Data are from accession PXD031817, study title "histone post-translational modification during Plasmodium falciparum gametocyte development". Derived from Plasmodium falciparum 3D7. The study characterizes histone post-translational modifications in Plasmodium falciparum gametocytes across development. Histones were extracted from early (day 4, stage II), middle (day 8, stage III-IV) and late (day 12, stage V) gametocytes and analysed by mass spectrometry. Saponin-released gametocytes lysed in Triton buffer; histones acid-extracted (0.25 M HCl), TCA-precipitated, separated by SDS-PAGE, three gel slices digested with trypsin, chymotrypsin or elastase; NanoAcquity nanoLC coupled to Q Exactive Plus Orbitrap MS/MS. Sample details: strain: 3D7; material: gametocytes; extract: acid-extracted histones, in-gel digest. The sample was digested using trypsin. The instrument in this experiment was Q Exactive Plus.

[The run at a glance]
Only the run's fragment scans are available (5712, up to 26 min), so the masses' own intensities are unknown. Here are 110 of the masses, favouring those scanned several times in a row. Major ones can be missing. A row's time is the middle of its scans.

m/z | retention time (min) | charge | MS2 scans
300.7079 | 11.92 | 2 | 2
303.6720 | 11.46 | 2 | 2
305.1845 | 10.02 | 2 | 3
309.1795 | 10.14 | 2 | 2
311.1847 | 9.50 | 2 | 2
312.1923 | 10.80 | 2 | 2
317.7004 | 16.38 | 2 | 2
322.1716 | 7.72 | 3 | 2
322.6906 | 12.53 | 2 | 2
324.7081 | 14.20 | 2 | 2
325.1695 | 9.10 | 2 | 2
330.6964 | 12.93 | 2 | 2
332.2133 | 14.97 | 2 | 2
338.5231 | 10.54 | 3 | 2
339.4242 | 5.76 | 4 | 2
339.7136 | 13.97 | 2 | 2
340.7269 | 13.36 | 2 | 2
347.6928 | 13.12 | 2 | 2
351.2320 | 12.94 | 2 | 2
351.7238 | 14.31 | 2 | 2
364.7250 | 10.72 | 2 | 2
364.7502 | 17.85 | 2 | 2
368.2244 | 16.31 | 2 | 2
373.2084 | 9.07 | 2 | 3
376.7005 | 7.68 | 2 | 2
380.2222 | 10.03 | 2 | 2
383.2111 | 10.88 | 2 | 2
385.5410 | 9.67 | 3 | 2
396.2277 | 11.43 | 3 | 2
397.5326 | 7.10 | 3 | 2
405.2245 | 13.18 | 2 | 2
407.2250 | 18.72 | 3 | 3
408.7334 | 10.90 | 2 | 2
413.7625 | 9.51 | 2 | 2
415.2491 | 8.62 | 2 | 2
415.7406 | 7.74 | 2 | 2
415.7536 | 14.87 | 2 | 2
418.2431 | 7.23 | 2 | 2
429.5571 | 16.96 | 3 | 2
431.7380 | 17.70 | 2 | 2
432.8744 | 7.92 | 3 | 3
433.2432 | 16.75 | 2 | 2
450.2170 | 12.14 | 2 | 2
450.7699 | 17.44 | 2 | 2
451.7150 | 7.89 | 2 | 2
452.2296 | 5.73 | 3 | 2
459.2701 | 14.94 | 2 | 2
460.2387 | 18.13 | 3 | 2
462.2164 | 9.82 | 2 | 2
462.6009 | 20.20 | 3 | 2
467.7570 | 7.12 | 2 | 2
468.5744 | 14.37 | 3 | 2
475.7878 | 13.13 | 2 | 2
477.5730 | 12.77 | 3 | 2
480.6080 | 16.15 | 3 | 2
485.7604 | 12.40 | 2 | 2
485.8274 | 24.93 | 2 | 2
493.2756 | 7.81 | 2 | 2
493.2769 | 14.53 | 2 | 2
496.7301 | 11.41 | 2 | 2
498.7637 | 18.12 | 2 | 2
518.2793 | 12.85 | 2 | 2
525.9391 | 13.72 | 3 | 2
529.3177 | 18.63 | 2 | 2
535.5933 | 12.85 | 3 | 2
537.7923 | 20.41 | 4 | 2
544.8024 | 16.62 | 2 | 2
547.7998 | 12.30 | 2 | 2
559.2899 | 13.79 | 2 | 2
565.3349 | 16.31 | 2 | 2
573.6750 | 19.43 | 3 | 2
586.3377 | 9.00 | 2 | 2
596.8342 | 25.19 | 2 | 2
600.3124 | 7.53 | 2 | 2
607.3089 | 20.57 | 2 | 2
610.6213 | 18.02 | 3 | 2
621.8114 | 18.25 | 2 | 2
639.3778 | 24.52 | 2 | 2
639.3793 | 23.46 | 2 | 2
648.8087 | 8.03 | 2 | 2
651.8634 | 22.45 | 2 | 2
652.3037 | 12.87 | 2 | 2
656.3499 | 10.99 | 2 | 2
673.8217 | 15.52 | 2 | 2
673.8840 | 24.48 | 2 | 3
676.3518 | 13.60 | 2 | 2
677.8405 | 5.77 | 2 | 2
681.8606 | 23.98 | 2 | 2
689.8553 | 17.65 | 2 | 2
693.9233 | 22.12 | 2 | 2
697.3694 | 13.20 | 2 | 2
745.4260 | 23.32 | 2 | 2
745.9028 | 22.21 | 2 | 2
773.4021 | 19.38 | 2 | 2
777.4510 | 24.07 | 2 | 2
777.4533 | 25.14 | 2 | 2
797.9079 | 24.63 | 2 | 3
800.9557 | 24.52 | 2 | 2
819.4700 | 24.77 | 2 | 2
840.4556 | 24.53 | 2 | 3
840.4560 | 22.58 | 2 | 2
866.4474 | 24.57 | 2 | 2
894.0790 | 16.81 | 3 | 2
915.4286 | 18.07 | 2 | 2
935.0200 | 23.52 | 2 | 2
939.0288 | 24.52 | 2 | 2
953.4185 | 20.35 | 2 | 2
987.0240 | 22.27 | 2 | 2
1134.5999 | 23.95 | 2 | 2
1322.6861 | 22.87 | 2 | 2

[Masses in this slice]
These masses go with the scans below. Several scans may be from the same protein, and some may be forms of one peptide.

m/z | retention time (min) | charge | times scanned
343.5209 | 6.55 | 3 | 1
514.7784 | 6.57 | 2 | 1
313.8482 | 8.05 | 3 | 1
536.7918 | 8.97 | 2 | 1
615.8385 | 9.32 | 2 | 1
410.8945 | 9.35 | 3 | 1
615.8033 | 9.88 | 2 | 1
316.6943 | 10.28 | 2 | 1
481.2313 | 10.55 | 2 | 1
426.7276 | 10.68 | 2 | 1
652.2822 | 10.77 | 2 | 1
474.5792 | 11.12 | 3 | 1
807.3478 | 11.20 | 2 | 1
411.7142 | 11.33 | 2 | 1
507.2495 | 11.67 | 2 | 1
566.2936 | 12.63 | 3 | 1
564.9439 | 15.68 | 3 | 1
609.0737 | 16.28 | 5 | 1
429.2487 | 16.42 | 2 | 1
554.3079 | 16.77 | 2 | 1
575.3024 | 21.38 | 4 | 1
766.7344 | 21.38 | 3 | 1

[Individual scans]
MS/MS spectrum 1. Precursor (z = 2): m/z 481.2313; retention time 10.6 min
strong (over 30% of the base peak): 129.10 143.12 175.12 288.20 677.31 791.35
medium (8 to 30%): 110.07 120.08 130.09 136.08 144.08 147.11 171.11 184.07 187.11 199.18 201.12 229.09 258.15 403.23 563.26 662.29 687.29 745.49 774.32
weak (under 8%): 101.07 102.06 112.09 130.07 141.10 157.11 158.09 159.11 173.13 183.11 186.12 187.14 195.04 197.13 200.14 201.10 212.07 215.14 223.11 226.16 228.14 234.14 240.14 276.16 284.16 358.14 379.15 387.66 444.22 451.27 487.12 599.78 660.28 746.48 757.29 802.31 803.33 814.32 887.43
ID: GLNNC(+57.02)DIR (0.99)
From: Phosphoglycerate mutase, putative (PF3D7_0310300, C0H469)
Ions assigned: [(143.12, "a(2)"), (288.20, "y(2)"), (791.35, "y(6)"), (175.12, "y(1)"), (677.31, "y(5)"), (774.32, "y(6)-NH3"), (563.26, "y(4)"), (171.11, "b(2)"), (403.23, "y(3)"), (229.09, "NN internal"), (228.14, "LN internal"), (660.28, "y(5)-NH3"), (387.66, "y(6)-NH3++"), (201.10, "NN-CO internal"), (158.09, "y(1)-NH3"), (112.09, "imm(R-NH3)"), (200.14, "LN-CO internal"), (157.11, "y(1)-H2O")]

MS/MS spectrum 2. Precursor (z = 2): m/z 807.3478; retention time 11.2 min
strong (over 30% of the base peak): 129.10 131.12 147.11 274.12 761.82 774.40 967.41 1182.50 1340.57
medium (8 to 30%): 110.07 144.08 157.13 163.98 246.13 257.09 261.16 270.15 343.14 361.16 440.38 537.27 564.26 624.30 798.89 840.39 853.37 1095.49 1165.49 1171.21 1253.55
ID: LC(+57.02)SASQNDNSFENK (0.99)
From: Phosphoglycerate mutase, putative (PF3D7_0310300, C0H469)
Ions assigned: [(1340.57, "y(12)"), (274.12, "b(2)"), (1182.50, "y(10)"), (129.10, "y(1)-H2O"), (967.41, "y(8)"), (147.11, "y(1)"), (1253.55, "y(11)"), (1165.49, "y(10)-NH3"), (261.16, "y(2)"), (361.16, "b(3)"), (853.37, "y(7)"), (343.14, "b(3)-H2O"), (624.30, "y(5)"), (246.13, "a(2)"), (537.27, "y(4)")]

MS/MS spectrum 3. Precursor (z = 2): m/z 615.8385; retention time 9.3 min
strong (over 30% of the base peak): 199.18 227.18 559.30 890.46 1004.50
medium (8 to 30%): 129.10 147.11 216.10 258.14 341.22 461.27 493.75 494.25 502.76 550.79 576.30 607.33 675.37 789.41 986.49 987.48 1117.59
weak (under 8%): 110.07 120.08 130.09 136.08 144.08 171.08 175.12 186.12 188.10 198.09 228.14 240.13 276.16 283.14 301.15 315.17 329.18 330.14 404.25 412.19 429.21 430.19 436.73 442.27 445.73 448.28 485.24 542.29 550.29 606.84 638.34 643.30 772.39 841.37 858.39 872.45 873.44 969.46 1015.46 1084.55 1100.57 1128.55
ID: ILNTNVDGKEK (0.99)
From: 40S ribosomal protein S18, putative (PF3D7_1126200, Q8IIA2)
Ions assigned: [(199.18, "a(2)"), (1004.50, "y(9)"), (227.18, "b(2)"), (890.46, "y(8)"), (559.30, "y(10)++"), (789.41, "y(7)"), (987.48, "y(9)-NH3"), (502.76, "y(9)++"), (461.27, "y(4)"), (576.30, "y(5)"), (129.10, "y(1)-H2O"), (675.37, "y(6)"), (1117.59, "y(10)"), (216.10, "NT internal"), (986.49, "y(9)-H2O"), (607.33, "precursor-NH3++"), (147.11, "y(1)"), (341.22, "b(3)"), (494.25, "y(9)-NH3++"), (493.75, "y(9)-H2O++"), (550.79, "y(10)-NH3++"), (258.14, "y(2)-H2O"), (228.14, "LN internal"), (276.16, "y(2)"), (606.84, "precursor-H2O++"), (550.29, "y(10)-H2O++"), (130.09, "y(1)-NH3"), (188.10, "NT-CO internal"), (430.19, "TNVD internal"), (772.39, "y(7)-NH3"), (330.14, "NTN internal"), (445.73, "y(8)++"), (442.27, "b(4)"), (315.17, "TNV internal"), (429.21, "NTNV internal"), (329.18, "y(6)-H2O++"), (198.09, "NT-H2O internal"), (436.73, "y(8)-H2O++"), (186.12, "GK internal"), (404.25, "y(3)"), (301.15, "DGK internal"), (872.45, "y(8)-H2O")]

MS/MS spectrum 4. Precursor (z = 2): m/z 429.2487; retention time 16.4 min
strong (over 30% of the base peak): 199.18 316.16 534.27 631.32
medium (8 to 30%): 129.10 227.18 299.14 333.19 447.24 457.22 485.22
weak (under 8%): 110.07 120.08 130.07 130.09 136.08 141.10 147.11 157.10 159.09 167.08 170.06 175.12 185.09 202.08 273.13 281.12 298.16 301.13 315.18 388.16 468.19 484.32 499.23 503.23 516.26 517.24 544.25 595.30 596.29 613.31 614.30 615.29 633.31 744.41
ID: LLPSNWK (0.99)
From: 40S ribosomal protein S15 (PF3D7_1358800, Q8IDB0)
Ions assigned: [(631.32, "y(5)"), (199.18, "a(2)"), (316.16, "y(5)++"), (534.27, "y(4)"), (299.14, "PSN internal"), (227.18, "b(2)"), (333.19, "y(2)"), (447.24, "y(3)"), (129.10, "y(1)-H2O"), (485.22, "PSNW internal"), (281.12, "PSN-H2O internal"), (159.09, "imm(W)"), (613.31, "y(5)-H2O"), (147.11, "y(1)"), (273.13, "NW-CO internal"), (185.09, "PS internal"), (614.30, "y(5)-NH3"), (130.09, "y(1)-NH3"), (516.26, "y(4)-H2O"), (301.13, "NW internal"), (517.24, "y(4)-NH3"), (157.10, "PS-CO internal"), (744.41, "y(6)"), (202.08, "SN internal"), (167.08, "PS-H2O internal"), (315.18, "y(2)-H2O"), (388.16, "SNW internal")]

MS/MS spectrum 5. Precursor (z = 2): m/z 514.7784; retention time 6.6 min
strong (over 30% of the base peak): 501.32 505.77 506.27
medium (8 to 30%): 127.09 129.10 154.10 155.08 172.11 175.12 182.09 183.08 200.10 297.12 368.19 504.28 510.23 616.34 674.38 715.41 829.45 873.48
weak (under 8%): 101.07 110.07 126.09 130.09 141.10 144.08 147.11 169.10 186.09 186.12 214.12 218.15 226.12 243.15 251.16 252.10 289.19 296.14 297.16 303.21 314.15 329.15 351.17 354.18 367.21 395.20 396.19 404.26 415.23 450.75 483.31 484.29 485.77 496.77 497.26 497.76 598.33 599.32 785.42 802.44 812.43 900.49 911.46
ID: QANVDPTKR (0.99)
From: 40S ribosomal protein S18, putative (PF3D7_1126200, Q8IIA2)
Ions assigned: [(501.32, "y(4)"), (506.27, "precursor-NH3++"), (505.77, "precursor-H2O++"), (616.34, "y(5)"), (297.12, "b(3)-NH3"), (829.45, "y(7)"), (175.12, "y(1)"), (510.23, "b(5)-H2O"), (182.09, "b(2)-H2O"), (172.11, "a(2)"), (200.10, "b(2)"), (183.08, "b(2)-NH3"), (715.41, "y(6)"), (396.19, "b(4)-NH3"), (101.07, "a(1)"), (186.12, "NV-CO internal"), (900.49, "y(8)"), (296.14, "b(3)-H2O"), (484.29, "y(4)-NH3"), (251.16, "y(4)++"), (415.23, "y(7)++"), (314.15, "b(3)"), (395.20, "b(4)-H2O"), (450.75, "y(8)++"), (598.33, "y(5)-H2O"), (812.43, "y(7)-NH3"), (214.12, "NV internal"), (483.31, "y(4)-H2O"), (404.26, "y(3)"), (329.15, "NVD internal"), (186.09, "AN internal"), (599.32, "y(5)-NH3"), (303.21, "y(2)")]

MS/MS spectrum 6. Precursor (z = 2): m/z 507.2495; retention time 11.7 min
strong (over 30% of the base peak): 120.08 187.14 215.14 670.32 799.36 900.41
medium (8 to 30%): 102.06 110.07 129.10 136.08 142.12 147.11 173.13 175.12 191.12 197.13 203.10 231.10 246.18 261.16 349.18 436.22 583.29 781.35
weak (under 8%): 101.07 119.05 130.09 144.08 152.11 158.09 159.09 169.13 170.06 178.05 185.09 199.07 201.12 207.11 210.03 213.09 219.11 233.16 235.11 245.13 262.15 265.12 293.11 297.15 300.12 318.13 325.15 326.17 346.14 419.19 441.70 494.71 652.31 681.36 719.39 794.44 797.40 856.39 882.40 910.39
ID: ITESFSSSR (0.99)
From: Ubiquitin-like domain-containing protein (PF3D7_1125200, A0A143ZYV5)
Ions assigned: [(799.36, "y(7)"), (670.32, "y(6)"), (900.41, "y(8)"), (187.14, "a(2)"), (215.14, "b(2)"), (120.08, "imm(F)"), (583.29, "y(5)"), (197.13, "b(2)-H2O"), (436.22, "y(4)"), (175.12, "y(1)"), (781.35, "y(7)-H2O"), (349.18, "y(3)"), (231.10, "TE internal"), (203.10, "TE-CO internal"), (102.06, "imm(E)"), (882.40, "y(8)-H2O"), (326.17, "b(3)-H2O"), (158.09, "y(1)-NH3"), (652.31, "y(6)-H2O"), (419.19, "y(4)-NH3"), (213.09, "TE-H2O internal"), (262.15, "y(2)"), (318.13, "TES internal"), (441.70, "y(8)-H2O++"), (207.11, "SF-CO internal"), (245.13, "y(2)-NH3"), (235.11, "SF internal"), (300.12, "TES-H2O internal")]

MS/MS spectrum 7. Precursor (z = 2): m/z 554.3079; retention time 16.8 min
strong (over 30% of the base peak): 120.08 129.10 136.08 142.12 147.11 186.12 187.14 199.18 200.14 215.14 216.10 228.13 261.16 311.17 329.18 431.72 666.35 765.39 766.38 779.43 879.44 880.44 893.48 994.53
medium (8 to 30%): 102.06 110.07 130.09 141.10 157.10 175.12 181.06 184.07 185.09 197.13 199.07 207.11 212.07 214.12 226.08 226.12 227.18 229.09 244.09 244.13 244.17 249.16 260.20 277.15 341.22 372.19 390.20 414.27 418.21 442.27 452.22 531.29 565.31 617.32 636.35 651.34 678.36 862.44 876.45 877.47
ID: ITNILYENK (0.99)
From: Ubiquitin-like domain-containing protein (PF3D7_1125200, A0A143ZYV5)
Ions assigned: [(666.35, "y(5)"), (893.48, "y(7)"), (187.14, "a(2)"), (129.10, "y(1)-H2O"), (994.53, "y(8)"), (261.16, "y(2)"), (329.18, "b(3)"), (136.08, "imm(Y)"), (215.14, "b(2)"), (199.18, "IL-CO internal"), (200.14, "NI-CO internal"), (216.10, "TN internal"), (311.17, "b(3)-H2O"), (147.11, "y(1)"), (779.43, "y(6)"), (228.13, "NI internal"), (390.20, "y(3)"), (372.19, "y(3)-H2O"), (341.22, "NIL internal"), (130.09, "y(1)-NH3"), (244.09, "EN internal"), (227.18, "IL internal"), (197.13, "b(2)-H2O"), (442.27, "b(4)"), (226.08, "EN-H2O internal"), (244.13, "y(2)-NH3"), (414.27, "a(4)"), (102.06, "imm(E)"), (249.16, "LY-CO internal"), (277.15, "LY internal"), (876.45, "y(7)-NH3")]

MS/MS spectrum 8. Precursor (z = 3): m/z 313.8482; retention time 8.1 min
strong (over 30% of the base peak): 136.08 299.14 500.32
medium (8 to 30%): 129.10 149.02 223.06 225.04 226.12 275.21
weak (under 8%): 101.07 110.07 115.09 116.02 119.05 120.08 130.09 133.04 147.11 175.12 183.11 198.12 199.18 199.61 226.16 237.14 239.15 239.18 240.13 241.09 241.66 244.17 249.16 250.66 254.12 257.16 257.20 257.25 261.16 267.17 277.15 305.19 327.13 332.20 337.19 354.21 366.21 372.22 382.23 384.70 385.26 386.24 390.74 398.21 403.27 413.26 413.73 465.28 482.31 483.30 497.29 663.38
ID: IYYPQKK (0.99)
From: 60S ribosomal protein L38 (PF3D7_1130100, Q8II62)
Ions assigned: [(136.08, "imm(Y)"), (500.32, "y(4)"), (299.14, "YY-CO internal"), (226.12, "PQ internal"), (129.10, "y(1)-H2O"), (275.21, "y(2)"), (250.66, "y(4)++"), (354.21, "PQK internal"), (147.11, "y(1)"), (663.38, "y(5)"), (332.20, "y(5)++"), (257.20, "y(2)-H2O"), (130.09, "y(1)-NH3"), (327.13, "YY internal"), (386.24, "y(3)-NH3"), (198.12, "PQ-CO internal"), (385.26, "y(3)-H2O"), (403.27, "y(3)"), (413.73, "y(6)++"), (482.31, "y(4)-H2O"), (257.16, "QK internal"), (277.15, "b(2)"), (101.07, "imm(Q)")]

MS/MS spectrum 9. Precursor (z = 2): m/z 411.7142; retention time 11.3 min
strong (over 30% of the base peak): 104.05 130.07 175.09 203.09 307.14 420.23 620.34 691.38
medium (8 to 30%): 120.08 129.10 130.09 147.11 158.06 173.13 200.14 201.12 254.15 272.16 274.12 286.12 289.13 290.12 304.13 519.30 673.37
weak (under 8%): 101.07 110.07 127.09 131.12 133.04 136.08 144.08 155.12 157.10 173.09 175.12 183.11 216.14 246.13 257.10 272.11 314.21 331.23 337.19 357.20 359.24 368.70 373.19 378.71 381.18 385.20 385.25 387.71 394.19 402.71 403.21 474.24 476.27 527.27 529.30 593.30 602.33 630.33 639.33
ID: MATVIC(+57.02)K (0.99)
From: 40S ribosomal protein S18, putative (PF3D7_1126200, Q8IIA2)
Ions assigned: [(104.05, "imm(M)"), (307.14, "y(2)"), (175.09, "a(2)"), (420.23, "y(3)"), (620.34, "y(5)"), (691.38, "y(6)"), (203.09, "b(2)"), (519.30, "y(4)"), (673.37, "y(6)-H2O"), (147.11, "y(1)"), (173.13, "TV-CO internal"), (129.10, "y(1)-H2O"), (254.15, "ATV-H2O internal"), (201.12, "TV internal"), (274.12, "IC(+57.02) internal"), (289.13, "y(2)-H2O"), (130.09, "y(1)-NH3"), (286.12, "b(3)-H2O"), (290.12, "y(2)-NH3"), (272.16, "ATV internal"), (304.13, "b(3)"), (183.11, "TV-H2O internal"), (337.19, "y(6)-H2O++"), (133.04, "imm(C(cam))"), (314.21, "TVI internal"), (173.09, "AT internal"), (385.25, "ATVI internal"), (402.71, "precursor-H2O++"), (474.24, "TVIC(+57.02) internal"), (246.13, "IC(+57.02)-CO internal"), (373.19, "VIC(+57.02) internal"), (602.33, "y(5)-H2O")]

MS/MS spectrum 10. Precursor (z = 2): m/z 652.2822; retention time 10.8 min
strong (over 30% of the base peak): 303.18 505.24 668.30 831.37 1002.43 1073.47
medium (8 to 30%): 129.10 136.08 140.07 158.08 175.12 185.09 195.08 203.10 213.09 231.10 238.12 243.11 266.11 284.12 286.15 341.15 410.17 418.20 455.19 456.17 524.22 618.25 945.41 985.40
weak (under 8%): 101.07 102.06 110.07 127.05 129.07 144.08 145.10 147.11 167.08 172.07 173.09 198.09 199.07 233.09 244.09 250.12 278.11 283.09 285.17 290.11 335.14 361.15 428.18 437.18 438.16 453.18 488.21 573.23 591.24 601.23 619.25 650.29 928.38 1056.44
ID: ETAGNYYSDQR (0.99)
From: Phosphoglycerate mutase, putative (PF3D7_0310300, C0H469)
Ions assigned: [(303.18, "y(2)"), (668.30, "y(5)"), (831.37, "y(6)"), (505.24, "y(4)"), (1002.43, "y(8)"), (1073.47, "y(9)"), (213.09, "b(2)-H2O"), (945.41, "y(7)"), (243.11, "AGN internal"), (284.12, "b(3)-H2O"), (136.08, "imm(Y)"), (618.25, "b(6)-H2O"), (203.10, "a(2)"), (175.12, "y(1)"), (985.40, "y(8)-NH3"), (286.15, "y(2)-NH3"), (456.17, "b(5)-NH3"), (341.15, "b(4)-H2O"), (231.10, "b(2)"), (455.19, "b(5)-H2O"), (418.20, "y(3)"), (102.06, "a(1)"), (129.07, "AG internal"), (250.12, "NY-CO internal"), (145.10, "TA-CO internal"), (172.07, "GN internal"), (173.09, "TA internal"), (144.08, "GN-CO internal"), (1056.44, "y(9)-NH3"), (650.29, "y(5)-H2O"), (101.07, "imm(Q)"), (928.38, "y(7)-NH3"), (488.21, "y(4)-NH3"), (285.17, "y(2)-H2O"), (244.09, "DQ internal"), (278.11, "NY internal"), (335.14, "GNY internal")]

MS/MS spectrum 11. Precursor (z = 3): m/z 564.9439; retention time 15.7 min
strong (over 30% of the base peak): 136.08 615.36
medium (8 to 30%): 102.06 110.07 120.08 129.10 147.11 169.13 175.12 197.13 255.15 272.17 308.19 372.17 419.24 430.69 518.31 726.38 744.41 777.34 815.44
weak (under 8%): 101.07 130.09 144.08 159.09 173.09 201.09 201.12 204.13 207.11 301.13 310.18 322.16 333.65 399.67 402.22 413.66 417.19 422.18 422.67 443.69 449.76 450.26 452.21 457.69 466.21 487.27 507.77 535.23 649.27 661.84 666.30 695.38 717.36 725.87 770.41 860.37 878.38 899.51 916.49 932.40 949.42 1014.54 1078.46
ID: YAHYNQTAEPVFPR (0.99)
From: Cytochrome b-c1 complex subunit Rieske, putative (PF3D7_1439400, Q8IL75)
Ions assigned: [(615.36, "y(5)"), (136.08, "imm(Y)"), (308.19, "y(5)++"), (419.24, "y(3)"), (744.41, "y(6)"), (518.31, "y(4)"), (110.07, "imm(H)"), (815.44, "y(7)"), (272.17, "y(2)"), (169.13, "PV-CO internal"), (372.17, "b(3)"), (120.08, "imm(F)"), (255.15, "y(2)-NH3"), (102.06, "imm(E)"), (175.12, "y(1)"), (430.69, "b(7)-H2O++"), (777.34, "b(6)"), (197.13, "PV internal"), (649.27, "b(5)"), (860.37, "b(7)-H2O"), (101.07, "imm(Q)"), (949.42, "b(8)"), (535.23, "b(4)"), (173.09, "TA internal"), (402.22, "y(3)-NH3"), (1078.46, "b(9)"), (207.11, "a(2)"), (201.09, "AE internal"), (916.49, "y(8)"), (878.38, "b(7)"), (301.13, "HY internal"), (932.40, "b(8)-NH3"), (466.21, "b(8)-H2O++")]

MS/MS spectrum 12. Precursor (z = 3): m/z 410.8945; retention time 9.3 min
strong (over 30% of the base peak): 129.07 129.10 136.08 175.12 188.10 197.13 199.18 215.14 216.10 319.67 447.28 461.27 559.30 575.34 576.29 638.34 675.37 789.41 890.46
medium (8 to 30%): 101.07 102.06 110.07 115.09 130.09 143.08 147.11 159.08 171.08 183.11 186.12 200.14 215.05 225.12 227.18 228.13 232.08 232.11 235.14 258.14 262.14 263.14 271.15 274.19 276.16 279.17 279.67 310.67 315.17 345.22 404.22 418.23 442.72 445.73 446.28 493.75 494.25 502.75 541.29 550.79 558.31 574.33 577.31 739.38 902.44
The same neutral mass as scan 3, at another charge and at about the same time. Recurring here: scan 3's y(4), y(5), y(6), y(7), y(8), y(8)++, y(9)++ and y(10)++.
ID: ILNTNVDGKEK (0.99)
From: 40S ribosomal protein S18, putative (PF3D7_1126200, Q8IIA2)
Ions assigned: [(199.18, "a(2)"), (576.29, "y(5)"), (129.10, "y(1)-H2O"), (789.41, "y(7)"), (461.27, "y(4)"), (559.30, "y(10)++"), (675.37, "y(6)"), (890.46, "y(8)"), (494.25, "y(9)-NH3++"), (227.18, "b(2)"), (493.75, "y(9)-H2O++"), (130.09, "y(1)-NH3"), (502.75, "y(9)++"), (550.79, "y(10)-NH3++"), (147.11, "y(1)"), (445.73, "y(8)++"), (102.06, "imm(E)"), (276.16, "y(2)"), (315.17, "TNV internal"), (258.14, "y(2)-H2O")]
Further peaks fit a co-eluting peptide: AC(+57.02)VYTPHTAGR [z=3] - y(1) 175.12, b(2) 232.08, y(4) 404.22, y(5) 541.29, y(6) 638.34, y(7) 739.38

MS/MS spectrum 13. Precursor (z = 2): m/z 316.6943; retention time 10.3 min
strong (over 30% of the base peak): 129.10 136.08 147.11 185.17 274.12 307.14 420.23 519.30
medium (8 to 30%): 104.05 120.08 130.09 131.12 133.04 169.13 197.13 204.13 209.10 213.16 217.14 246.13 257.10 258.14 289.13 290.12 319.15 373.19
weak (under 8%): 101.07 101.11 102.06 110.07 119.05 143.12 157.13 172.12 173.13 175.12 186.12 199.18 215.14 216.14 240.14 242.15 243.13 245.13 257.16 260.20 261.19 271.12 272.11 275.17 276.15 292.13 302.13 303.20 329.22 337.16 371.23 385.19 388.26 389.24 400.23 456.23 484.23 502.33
ID: not identified

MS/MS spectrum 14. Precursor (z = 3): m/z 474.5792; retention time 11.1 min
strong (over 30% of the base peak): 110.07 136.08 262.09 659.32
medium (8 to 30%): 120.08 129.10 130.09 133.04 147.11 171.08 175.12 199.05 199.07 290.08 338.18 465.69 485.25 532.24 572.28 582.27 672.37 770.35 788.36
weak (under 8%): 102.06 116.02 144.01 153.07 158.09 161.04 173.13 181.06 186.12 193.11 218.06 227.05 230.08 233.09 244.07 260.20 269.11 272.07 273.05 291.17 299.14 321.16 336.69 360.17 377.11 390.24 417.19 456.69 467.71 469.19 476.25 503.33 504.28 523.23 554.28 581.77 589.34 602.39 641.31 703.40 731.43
ID: HMEALHNTEVIK (0.99)
From: Phosphoglycerate mutase, putative (PF3D7_0310300, C0H469)
Ions assigned: [(110.07, "imm(H)"), (129.10, "y(1)-H2O"), (147.11, "y(1)"), (532.24, "b(9)++"), (130.09, "y(1)-NH3"), (582.27, "b(5)"), (269.11, "b(2)"), (703.40, "y(6)"), (523.23, "b(9)-H2O++"), (102.06, "imm(E)"), (581.77, "b(10)++"), (360.17, "b(6)++"), (467.71, "b(8)++"), (417.19, "b(7)++"), (260.20, "y(2)"), (554.28, "a(5)"), (469.19, "b(4)"), (504.28, "y(9)-NH3++")]
Further peaks fit a co-eluting peptide: C(+57.02)ESSFYR [z=2] - y(1) 175.12, b(2) 290.08, y(2) 338.18, b(3) 377.11, y(3) 485.25, y(4) 572.28, y(5) 659.32, y(6) 788.36

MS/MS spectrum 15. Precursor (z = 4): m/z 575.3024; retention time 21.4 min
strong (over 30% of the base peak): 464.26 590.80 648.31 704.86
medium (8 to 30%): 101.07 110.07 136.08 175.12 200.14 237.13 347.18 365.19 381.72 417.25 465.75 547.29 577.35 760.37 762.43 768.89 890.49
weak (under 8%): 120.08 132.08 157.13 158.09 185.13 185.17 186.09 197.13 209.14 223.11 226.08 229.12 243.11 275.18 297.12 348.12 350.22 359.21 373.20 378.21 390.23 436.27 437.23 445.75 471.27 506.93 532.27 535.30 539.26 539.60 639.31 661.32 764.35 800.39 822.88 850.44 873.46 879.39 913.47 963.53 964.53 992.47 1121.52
ID: NIHVIANQLDSYLREDLER (0.99)
From: 40S ribosomal protein S18, putative (PF3D7_1126200, Q8IIA2)
Ions assigned: [(590.80, "y(9)++"), (704.86, "y(11)++"), (464.26, "b(4)"), (365.19, "b(3)"), (577.35, "b(5)"), (175.12, "y(1)"), (417.25, "y(3)"), (890.49, "b(8)"), (136.08, "imm(Y)"), (547.29, "y(8)++"), (760.37, "y(12)-NH3++"), (200.14, "a(2)"), (110.07, "imm(H)"), (762.43, "b(7)"), (237.13, "HV internal"), (381.72, "b(7)++"), (101.07, "imm(Q)"), (465.75, "y(7)++"), (347.18, "b(3)-H2O"), (768.89, "y(12)++"), (186.09, "AN internal"), (639.31, "y(10)-H2O++"), (157.13, "IA-CO internal"), (873.46, "b(8)-NH3"), (185.13, "IA internal"), (350.22, "IHV internal"), (661.32, "y(5)"), (800.39, "y(6)-NH3"), (209.14, "HV-CO internal"), (445.75, "b(8)++"), (373.20, "b(7)-NH3++"), (913.47, "y(7)-NH3"), (532.27, "y(4)"), (158.09, "y(1)-NH3"), (436.27, "a(4)"), (229.12, "LD internal"), (437.23, "b(8)-NH3++"), (243.11, "NQ internal")]

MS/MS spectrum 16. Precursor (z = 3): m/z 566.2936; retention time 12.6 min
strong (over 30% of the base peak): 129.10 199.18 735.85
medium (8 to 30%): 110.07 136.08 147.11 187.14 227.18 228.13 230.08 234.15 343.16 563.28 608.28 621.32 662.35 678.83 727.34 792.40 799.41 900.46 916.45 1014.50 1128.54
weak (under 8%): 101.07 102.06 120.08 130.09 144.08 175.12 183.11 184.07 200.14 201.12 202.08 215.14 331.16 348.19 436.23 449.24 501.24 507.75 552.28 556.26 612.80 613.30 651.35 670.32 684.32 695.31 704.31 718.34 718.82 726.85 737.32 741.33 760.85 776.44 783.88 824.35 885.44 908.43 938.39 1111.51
ID: ILNDINNTHVNTNSK (0.99)
From: Ubiquitin-like domain-containing protein (PF3D7_1125200, A0A143ZYV5)
Ions assigned: [(199.18, "a(2)"), (735.85, "y(13)++"), (129.10, "y(1)-H2O"), (227.18, "b(2)"), (230.08, "ND internal"), (343.16, "LND internal"), (727.34, "y(13)-NH3++"), (621.32, "y(11)++"), (563.28, "y(5)"), (1128.54, "y(10)"), (799.41, "y(7)"), (662.35, "y(6)"), (234.15, "y(2)"), (792.40, "y(14)++"), (147.11, "y(1)"), (900.46, "y(8)"), (678.83, "y(12)++"), (228.13, "LN internal"), (1014.50, "y(9)"), (110.07, "imm(H)"), (130.09, "y(1)-NH3"), (556.26, "y(10)-NH3++"), (202.08, "NS internal"), (783.88, "y(14)-NH3++"), (348.19, "y(3)"), (1111.51, "y(10)-NH3"), (449.24, "y(4)"), (726.85, "y(13)-H2O++"), (670.32, "y(12)-NH3++"), (507.75, "y(9)++"), (613.30, "y(11)-NH3++ isotope"), (612.80, "y(11)-NH3++"), (184.07, "NS-H2O internal"), (200.14, "LN-CO internal"), (331.16, "y(3)-NH3")]

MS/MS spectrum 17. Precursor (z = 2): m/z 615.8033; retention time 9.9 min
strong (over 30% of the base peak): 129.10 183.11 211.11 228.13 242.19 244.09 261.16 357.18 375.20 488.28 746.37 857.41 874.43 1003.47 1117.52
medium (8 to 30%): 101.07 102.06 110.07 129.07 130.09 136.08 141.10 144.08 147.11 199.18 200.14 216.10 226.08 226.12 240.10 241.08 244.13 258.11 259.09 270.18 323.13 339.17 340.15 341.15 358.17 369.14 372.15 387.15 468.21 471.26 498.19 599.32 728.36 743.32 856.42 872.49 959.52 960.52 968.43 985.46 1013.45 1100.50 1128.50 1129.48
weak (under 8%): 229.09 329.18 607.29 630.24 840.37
ID: INEQEEINNK (0.99)
From: Phosphoglycerate mutase, putative (PF3D7_0310300, C0H469)
Ions assigned: [(228.13, "b(2)"), (129.10, "y(1)-H2O"), (1003.47, "y(8)"), (375.20, "y(3)"), (746.37, "y(6)"), (1117.52, "y(9)"), (488.28, "y(4)"), (357.18, "b(3)"), (874.43, "y(7)"), (857.41, "y(7)-NH3"), (244.09, "NE internal"), (211.11, "b(2)-NH3"), (261.16, "y(2)"), (147.11, "y(1)"), (200.14, "a(2)"), (240.10, "EQ-H2O internal"), (358.17, "y(3)-NH3"), (985.46, "y(8)-H2O"), (216.10, "NE-CO internal"), (226.08, "NE-H2O internal"), (340.15, "b(3)-NH3"), (728.36, "y(6)-H2O"), (258.11, "EQ internal"), (1100.50, "y(9)-NH3"), (130.09, "y(1)-NH3"), (102.06, "imm(E)"), (259.09, "EE internal"), (387.15, "EQE internal"), (244.13, "y(2)-NH3"), (101.07, "imm(Q)"), (339.17, "b(3)-H2O"), (369.14, "EQE-H2O internal"), (372.15, "NEQ internal"), (241.08, "EE-H2O internal"), (468.21, "b(4)-NH3"), (471.26, "y(4)-NH3"), (743.32, "b(6)"), (607.29, "precursor-NH3++"), (229.09, "NN internal"), (329.18, "a(3)")]

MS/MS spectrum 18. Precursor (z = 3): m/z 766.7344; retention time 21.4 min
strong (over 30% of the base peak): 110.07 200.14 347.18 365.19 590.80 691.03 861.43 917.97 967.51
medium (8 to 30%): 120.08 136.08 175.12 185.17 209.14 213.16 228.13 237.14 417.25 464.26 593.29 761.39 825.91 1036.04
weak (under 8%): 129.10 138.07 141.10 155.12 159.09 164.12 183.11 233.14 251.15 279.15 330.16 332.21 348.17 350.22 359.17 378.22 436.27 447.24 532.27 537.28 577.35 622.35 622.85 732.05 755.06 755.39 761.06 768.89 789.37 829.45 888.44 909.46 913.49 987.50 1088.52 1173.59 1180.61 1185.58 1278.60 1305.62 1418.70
Same neutral mass as scan 15, in a different charge state and at about the same time. Recurring here: scan 15's b(3), b(4), b(5), y(1), y(3), y(4), y(9)++ and y(12)++.
ID: NIHVIANQLDSYLREDLER (0.99)
From: 40S ribosomal protein S18, putative (PF3D7_1126200, Q8IIA2)
Ions assigned: [(917.97, "y(15)++"), (967.51, "y(16)++"), (365.19, "b(3)"), (110.07, "imm(H)"), (200.14, "a(2)"), (691.03, "y(17)+++"), (861.43, "y(14)++"), (590.80, "y(9)++"), (347.18, "b(3)-H2O"), (237.14, "HV internal"), (1036.04, "y(17)++"), (209.14, "HV-CO internal"), (417.25, "y(3)"), (464.26, "b(4)"), (175.12, "y(1)"), (136.08, "imm(Y)"), (228.13, "b(2)"), (213.16, "VI internal"), (185.17, "VI-CO internal"), (825.91, "y(13)++"), (761.39, "precursor-NH3+++ isotope"), (350.22, "IHV internal"), (348.17, "b(3)-NH3"), (577.35, "b(5)"), (761.06, "precursor-NH3+++"), (532.27, "y(4)"), (1180.61, "y(9)"), (251.15, "IH internal"), (1278.60, "y(10)-NH3"), (436.27, "a(4)"), (909.46, "y(15)-NH3++"), (768.89, "y(12)++"), (447.24, "b(4)-NH3")]

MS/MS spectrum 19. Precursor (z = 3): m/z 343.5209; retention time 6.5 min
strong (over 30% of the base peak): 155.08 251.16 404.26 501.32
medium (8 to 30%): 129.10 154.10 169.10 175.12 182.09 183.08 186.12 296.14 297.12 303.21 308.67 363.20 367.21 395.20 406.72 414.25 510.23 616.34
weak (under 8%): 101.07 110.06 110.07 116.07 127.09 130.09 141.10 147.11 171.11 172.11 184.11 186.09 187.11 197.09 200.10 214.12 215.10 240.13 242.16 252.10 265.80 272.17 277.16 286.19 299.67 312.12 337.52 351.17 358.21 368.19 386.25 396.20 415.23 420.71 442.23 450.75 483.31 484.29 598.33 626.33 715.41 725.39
The same neutral mass as scan 5, at another charge and at about the same time. The peaks in common include that scan's y(2), y(3), y(4), y(4)++, y(5), y(6), y(7)++ and y(8)++.
ID: QANVDPTKR (0.99)
From: 40S ribosomal protein S18, putative (PF3D7_1126200, Q8IIA2)
Ions assigned: [(251.16, "y(4)++"), (501.32, "y(4)"), (404.26, "y(3)"), (175.12, "y(1)"), (510.23, "b(5)-H2O"), (296.14, "b(3)-H2O"), (395.20, "b(4)-H2O"), (186.12, "NV-CO internal"), (616.34, "y(5)"), (297.12, "b(3)-NH3"), (183.08, "b(2)-NH3"), (303.21, "y(2)"), (182.09, "b(2)-H2O"), (308.67, "y(5)++"), (406.72, "y(7)-NH3++"), (415.23, "y(7)++"), (214.12, "NV internal"), (186.09, "AN internal"), (337.52, "precursor-H2O+++"), (101.07, "a(1)"), (484.29, "y(4)-NH3"), (483.31, "y(4)-H2O"), (242.16, "y(4)-H2O++"), (358.21, "y(6)++"), (215.10, "VD internal"), (598.33, "y(5)-H2O"), (172.11, "a(2)"), (386.25, "y(3)-H2O"), (187.11, "VD-CO internal"), (277.16, "y(7)+++"), (200.10, "b(2)"), (715.41, "y(6)"), (286.19, "y(2)-NH3"), (299.67, "y(5)-H2O++"), (442.23, "y(8)-NH3++"), (450.75, "y(8)++")]

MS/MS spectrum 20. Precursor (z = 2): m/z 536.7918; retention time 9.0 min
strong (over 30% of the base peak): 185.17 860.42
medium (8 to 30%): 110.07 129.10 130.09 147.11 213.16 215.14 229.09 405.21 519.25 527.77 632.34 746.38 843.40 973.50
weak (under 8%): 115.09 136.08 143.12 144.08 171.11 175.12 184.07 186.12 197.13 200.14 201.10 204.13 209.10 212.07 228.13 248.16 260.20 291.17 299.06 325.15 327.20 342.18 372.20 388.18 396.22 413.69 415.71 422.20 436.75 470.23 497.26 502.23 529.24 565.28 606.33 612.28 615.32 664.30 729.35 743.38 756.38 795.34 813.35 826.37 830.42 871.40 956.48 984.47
ID: VINNLNNSGK (0.99)
From: Phosphoglycerate mutase, putative (PF3D7_0310300, C0H469)
Ions assigned: [(185.17, "a(2)"), (860.42, "y(8)"), (519.25, "y(5)"), (213.16, "b(2)"), (843.40, "y(8)-NH3"), (746.38, "y(7)"), (632.34, "y(6)"), (129.10, "y(1)-H2O"), (147.11, "y(1)"), (229.09, "NN internal"), (130.09, "y(1)-NH3"), (973.50, "y(9)"), (405.21, "y(4)"), (204.13, "y(2)"), (291.17, "y(3)"), (228.13, "IN internal"), (342.18, "INN internal"), (502.23, "y(5)-NH3"), (729.35, "y(7)-NH3"), (956.48, "y(9)-NH3"), (388.18, "y(4)-NH3"), (327.20, "b(3)"), (422.20, "y(8)-NH3++"), (201.10, "NN-CO internal"), (200.14, "IN-CO internal"), (615.32, "y(6)-NH3"), (186.12, "y(2)-H2O")]

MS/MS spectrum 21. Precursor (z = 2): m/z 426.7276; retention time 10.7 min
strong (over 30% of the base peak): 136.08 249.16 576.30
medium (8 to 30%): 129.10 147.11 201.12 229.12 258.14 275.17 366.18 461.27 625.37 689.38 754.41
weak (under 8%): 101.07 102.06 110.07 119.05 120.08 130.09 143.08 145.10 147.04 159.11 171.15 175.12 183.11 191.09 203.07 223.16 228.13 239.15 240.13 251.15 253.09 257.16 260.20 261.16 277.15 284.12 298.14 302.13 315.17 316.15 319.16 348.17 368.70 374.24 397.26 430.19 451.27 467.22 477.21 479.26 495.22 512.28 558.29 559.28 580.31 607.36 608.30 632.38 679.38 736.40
ID: YLDSVQK (0.95)
From: Phosphoglycerate mutase, putative (PF3D7_0310300, C0H469)
Ions assigned: [(136.08, "imm(Y)"), (249.16, "a(2)"), (576.30, "y(5)"), (201.12, "LD-CO internal"), (689.38, "y(6)"), (129.10, "y(1)-H2O"), (258.14, "y(2)-NH3"), (229.12, "LD internal"), (147.11, "y(1)"), (461.27, "y(4)"), (275.17, "y(2)"), (257.16, "y(2)-H2O"), (284.12, "DSV-H2O internal"), (130.09, "y(1)-NH3"), (101.07, "imm(Q)"), (277.15, "b(2)"), (228.13, "VQ internal"), (374.24, "y(3)"), (302.13, "DSV internal"), (559.28, "y(5)-NH3"), (203.07, "DS internal"), (558.29, "y(5)-H2O"), (316.15, "LDS internal"), (298.14, "LDS-H2O internal"), (315.17, "SVQ internal"), (430.19, "DSVQ internal")]

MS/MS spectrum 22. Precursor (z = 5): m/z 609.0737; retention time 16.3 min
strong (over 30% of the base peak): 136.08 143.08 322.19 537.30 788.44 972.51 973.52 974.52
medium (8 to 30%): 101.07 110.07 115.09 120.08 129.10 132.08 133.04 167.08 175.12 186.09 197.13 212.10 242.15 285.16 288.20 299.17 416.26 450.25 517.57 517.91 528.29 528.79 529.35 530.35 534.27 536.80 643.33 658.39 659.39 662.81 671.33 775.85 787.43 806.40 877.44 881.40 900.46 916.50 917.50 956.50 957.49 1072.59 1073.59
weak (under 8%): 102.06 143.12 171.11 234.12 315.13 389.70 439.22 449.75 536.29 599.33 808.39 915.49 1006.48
ID: NFRPAGYAENC(+57.02)PNPESINSDHHPDFR (0.90)
From: Cytochrome b-c1 complex subunit Rieske, putative (PF3D7_1439400, Q8IL75)
Ions assigned: [(322.19, "y(2)"), (136.08, "imm(Y)"), (775.85, "y(13)++"), (175.12, "y(1)"), (534.27, "y(4)"), (110.07, "imm(H)"), (643.33, "b(6)"), (806.40, "b(7)"), (120.08, "imm(F)"), (133.04, "imm(C(cam))"), (877.44, "b(8)"), (671.33, "y(5)"), (881.40, "y(15)++"), (662.81, "y(11)++"), (517.91, "y(13)+++ isotope"), (517.57, "y(13)+++"), (808.39, "y(6)"), (234.12, "a(2)"), (102.06, "imm(E)"), (1006.48, "b(9)"), (315.13, "AEN internal"), (439.22, "b(8)++")]

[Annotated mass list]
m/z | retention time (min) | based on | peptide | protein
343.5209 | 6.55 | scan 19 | QANVDPTKR | 40S ribosomal protein S18, putative (Q8IIA2)
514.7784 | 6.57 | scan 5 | QANVDPTKR | 40S ribosomal protein S18, putative (Q8IIA2)
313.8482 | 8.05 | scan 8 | IYYPQKK | 60S ribosomal protein L38 (Q8II62)
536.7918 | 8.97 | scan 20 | VINNLNNSGK | Phosphoglycerate mutase, putative (C0H469)
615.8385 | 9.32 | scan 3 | ILNTNVDGKEK | 40S ribosomal protein S18, putative (Q8IIA2)
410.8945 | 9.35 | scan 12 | ILNTNVDGKEK | 40S ribosomal protein S18, putative (Q8IIA2)
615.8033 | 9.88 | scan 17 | INEQEEINNK | Phosphoglycerate mutase, putative (C0H469)
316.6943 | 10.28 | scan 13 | unassigned | -
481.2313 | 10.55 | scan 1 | GLNNC(+57.02)DIR | Phosphoglycerate mutase, putative (C0H469)
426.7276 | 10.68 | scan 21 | YLDSVQK | Phosphoglycerate mutase, putative (C0H469)
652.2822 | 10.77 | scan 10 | ETAGNYYSDQR | Phosphoglycerate mutase, putative (C0H469)
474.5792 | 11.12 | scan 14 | HMEALHNTEVIK | Phosphoglycerate mutase, putative (C0H469)
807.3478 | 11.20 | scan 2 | LC(+57.02)SASQNDNSFENK | Phosphoglycerate mutase, putative (C0H469)
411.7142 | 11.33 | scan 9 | MATVIC(+57.02)K | 40S ribosomal protein S18, putative (Q8IIA2)
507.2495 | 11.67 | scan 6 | ITESFSSSR | Ubiquitin-like domain-containing protein (A0A143ZYV5)
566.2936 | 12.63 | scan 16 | ILNDINNTHVNTNSK | Ubiquitin-like domain-containing protein (A0A143ZYV5)
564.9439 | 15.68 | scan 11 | YAHYNQTAEPVFPR | Cytochrome b-c1 complex subunit Rieske, putative (Q8IL75)
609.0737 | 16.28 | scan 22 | NFRPAGYAENC(+57.02)PNPESINSDHHPDFR | Cytochrome b-c1 complex subunit Rieske, putative (Q8IL75)
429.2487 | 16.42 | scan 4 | LLPSNWK | 40S ribosomal protein S15 (Q8IDB0)
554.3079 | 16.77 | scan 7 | ITNILYENK | Ubiquitin-like domain-containing protein (A0A143ZYV5)
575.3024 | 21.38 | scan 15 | NIHVIANQLDSYLREDLER | 40S ribosomal protein S18, putative (Q8IIA2)
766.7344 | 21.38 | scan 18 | NIHVIANQLDSYLREDLER | 40S ribosomal protein S18, putative (Q8IIA2)

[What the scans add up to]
- Scans 1, 2, 10, 14, 17, 20 and 21: 7 peptides of Phosphoglycerate mutase, putative (PF3D7_0310300, C0H469). These scans cover residues 170-181, 358-368, 433-442, 465-478, 482-491, 586-593 and 680-686 of its 1165 residues.
- Scans 3, 5, 9, 12, 15, 18 and 19: 4 peptides of 40S ribosomal protein S18, putative (PF3D7_1126200, Q8IIA2). These scans cover residues 17-27, 42-57 and 97-115 of its 156 residues.
- Scans 6, 7 and 16: 3 peptides of Ubiquitin-like domain-containing protein (PF3D7_1125200, A0A143ZYV5). These scans cover residues 80-88, 96-110 and 121-129 of its 238 residues.
- Scans 11 and 22: 2 peptides of Cytochrome b-c1 complex subunit Rieske, putative (PF3D7_1439400, Q8IL75). These scans cover residues 102-115 and 154-179 of its 355 residues.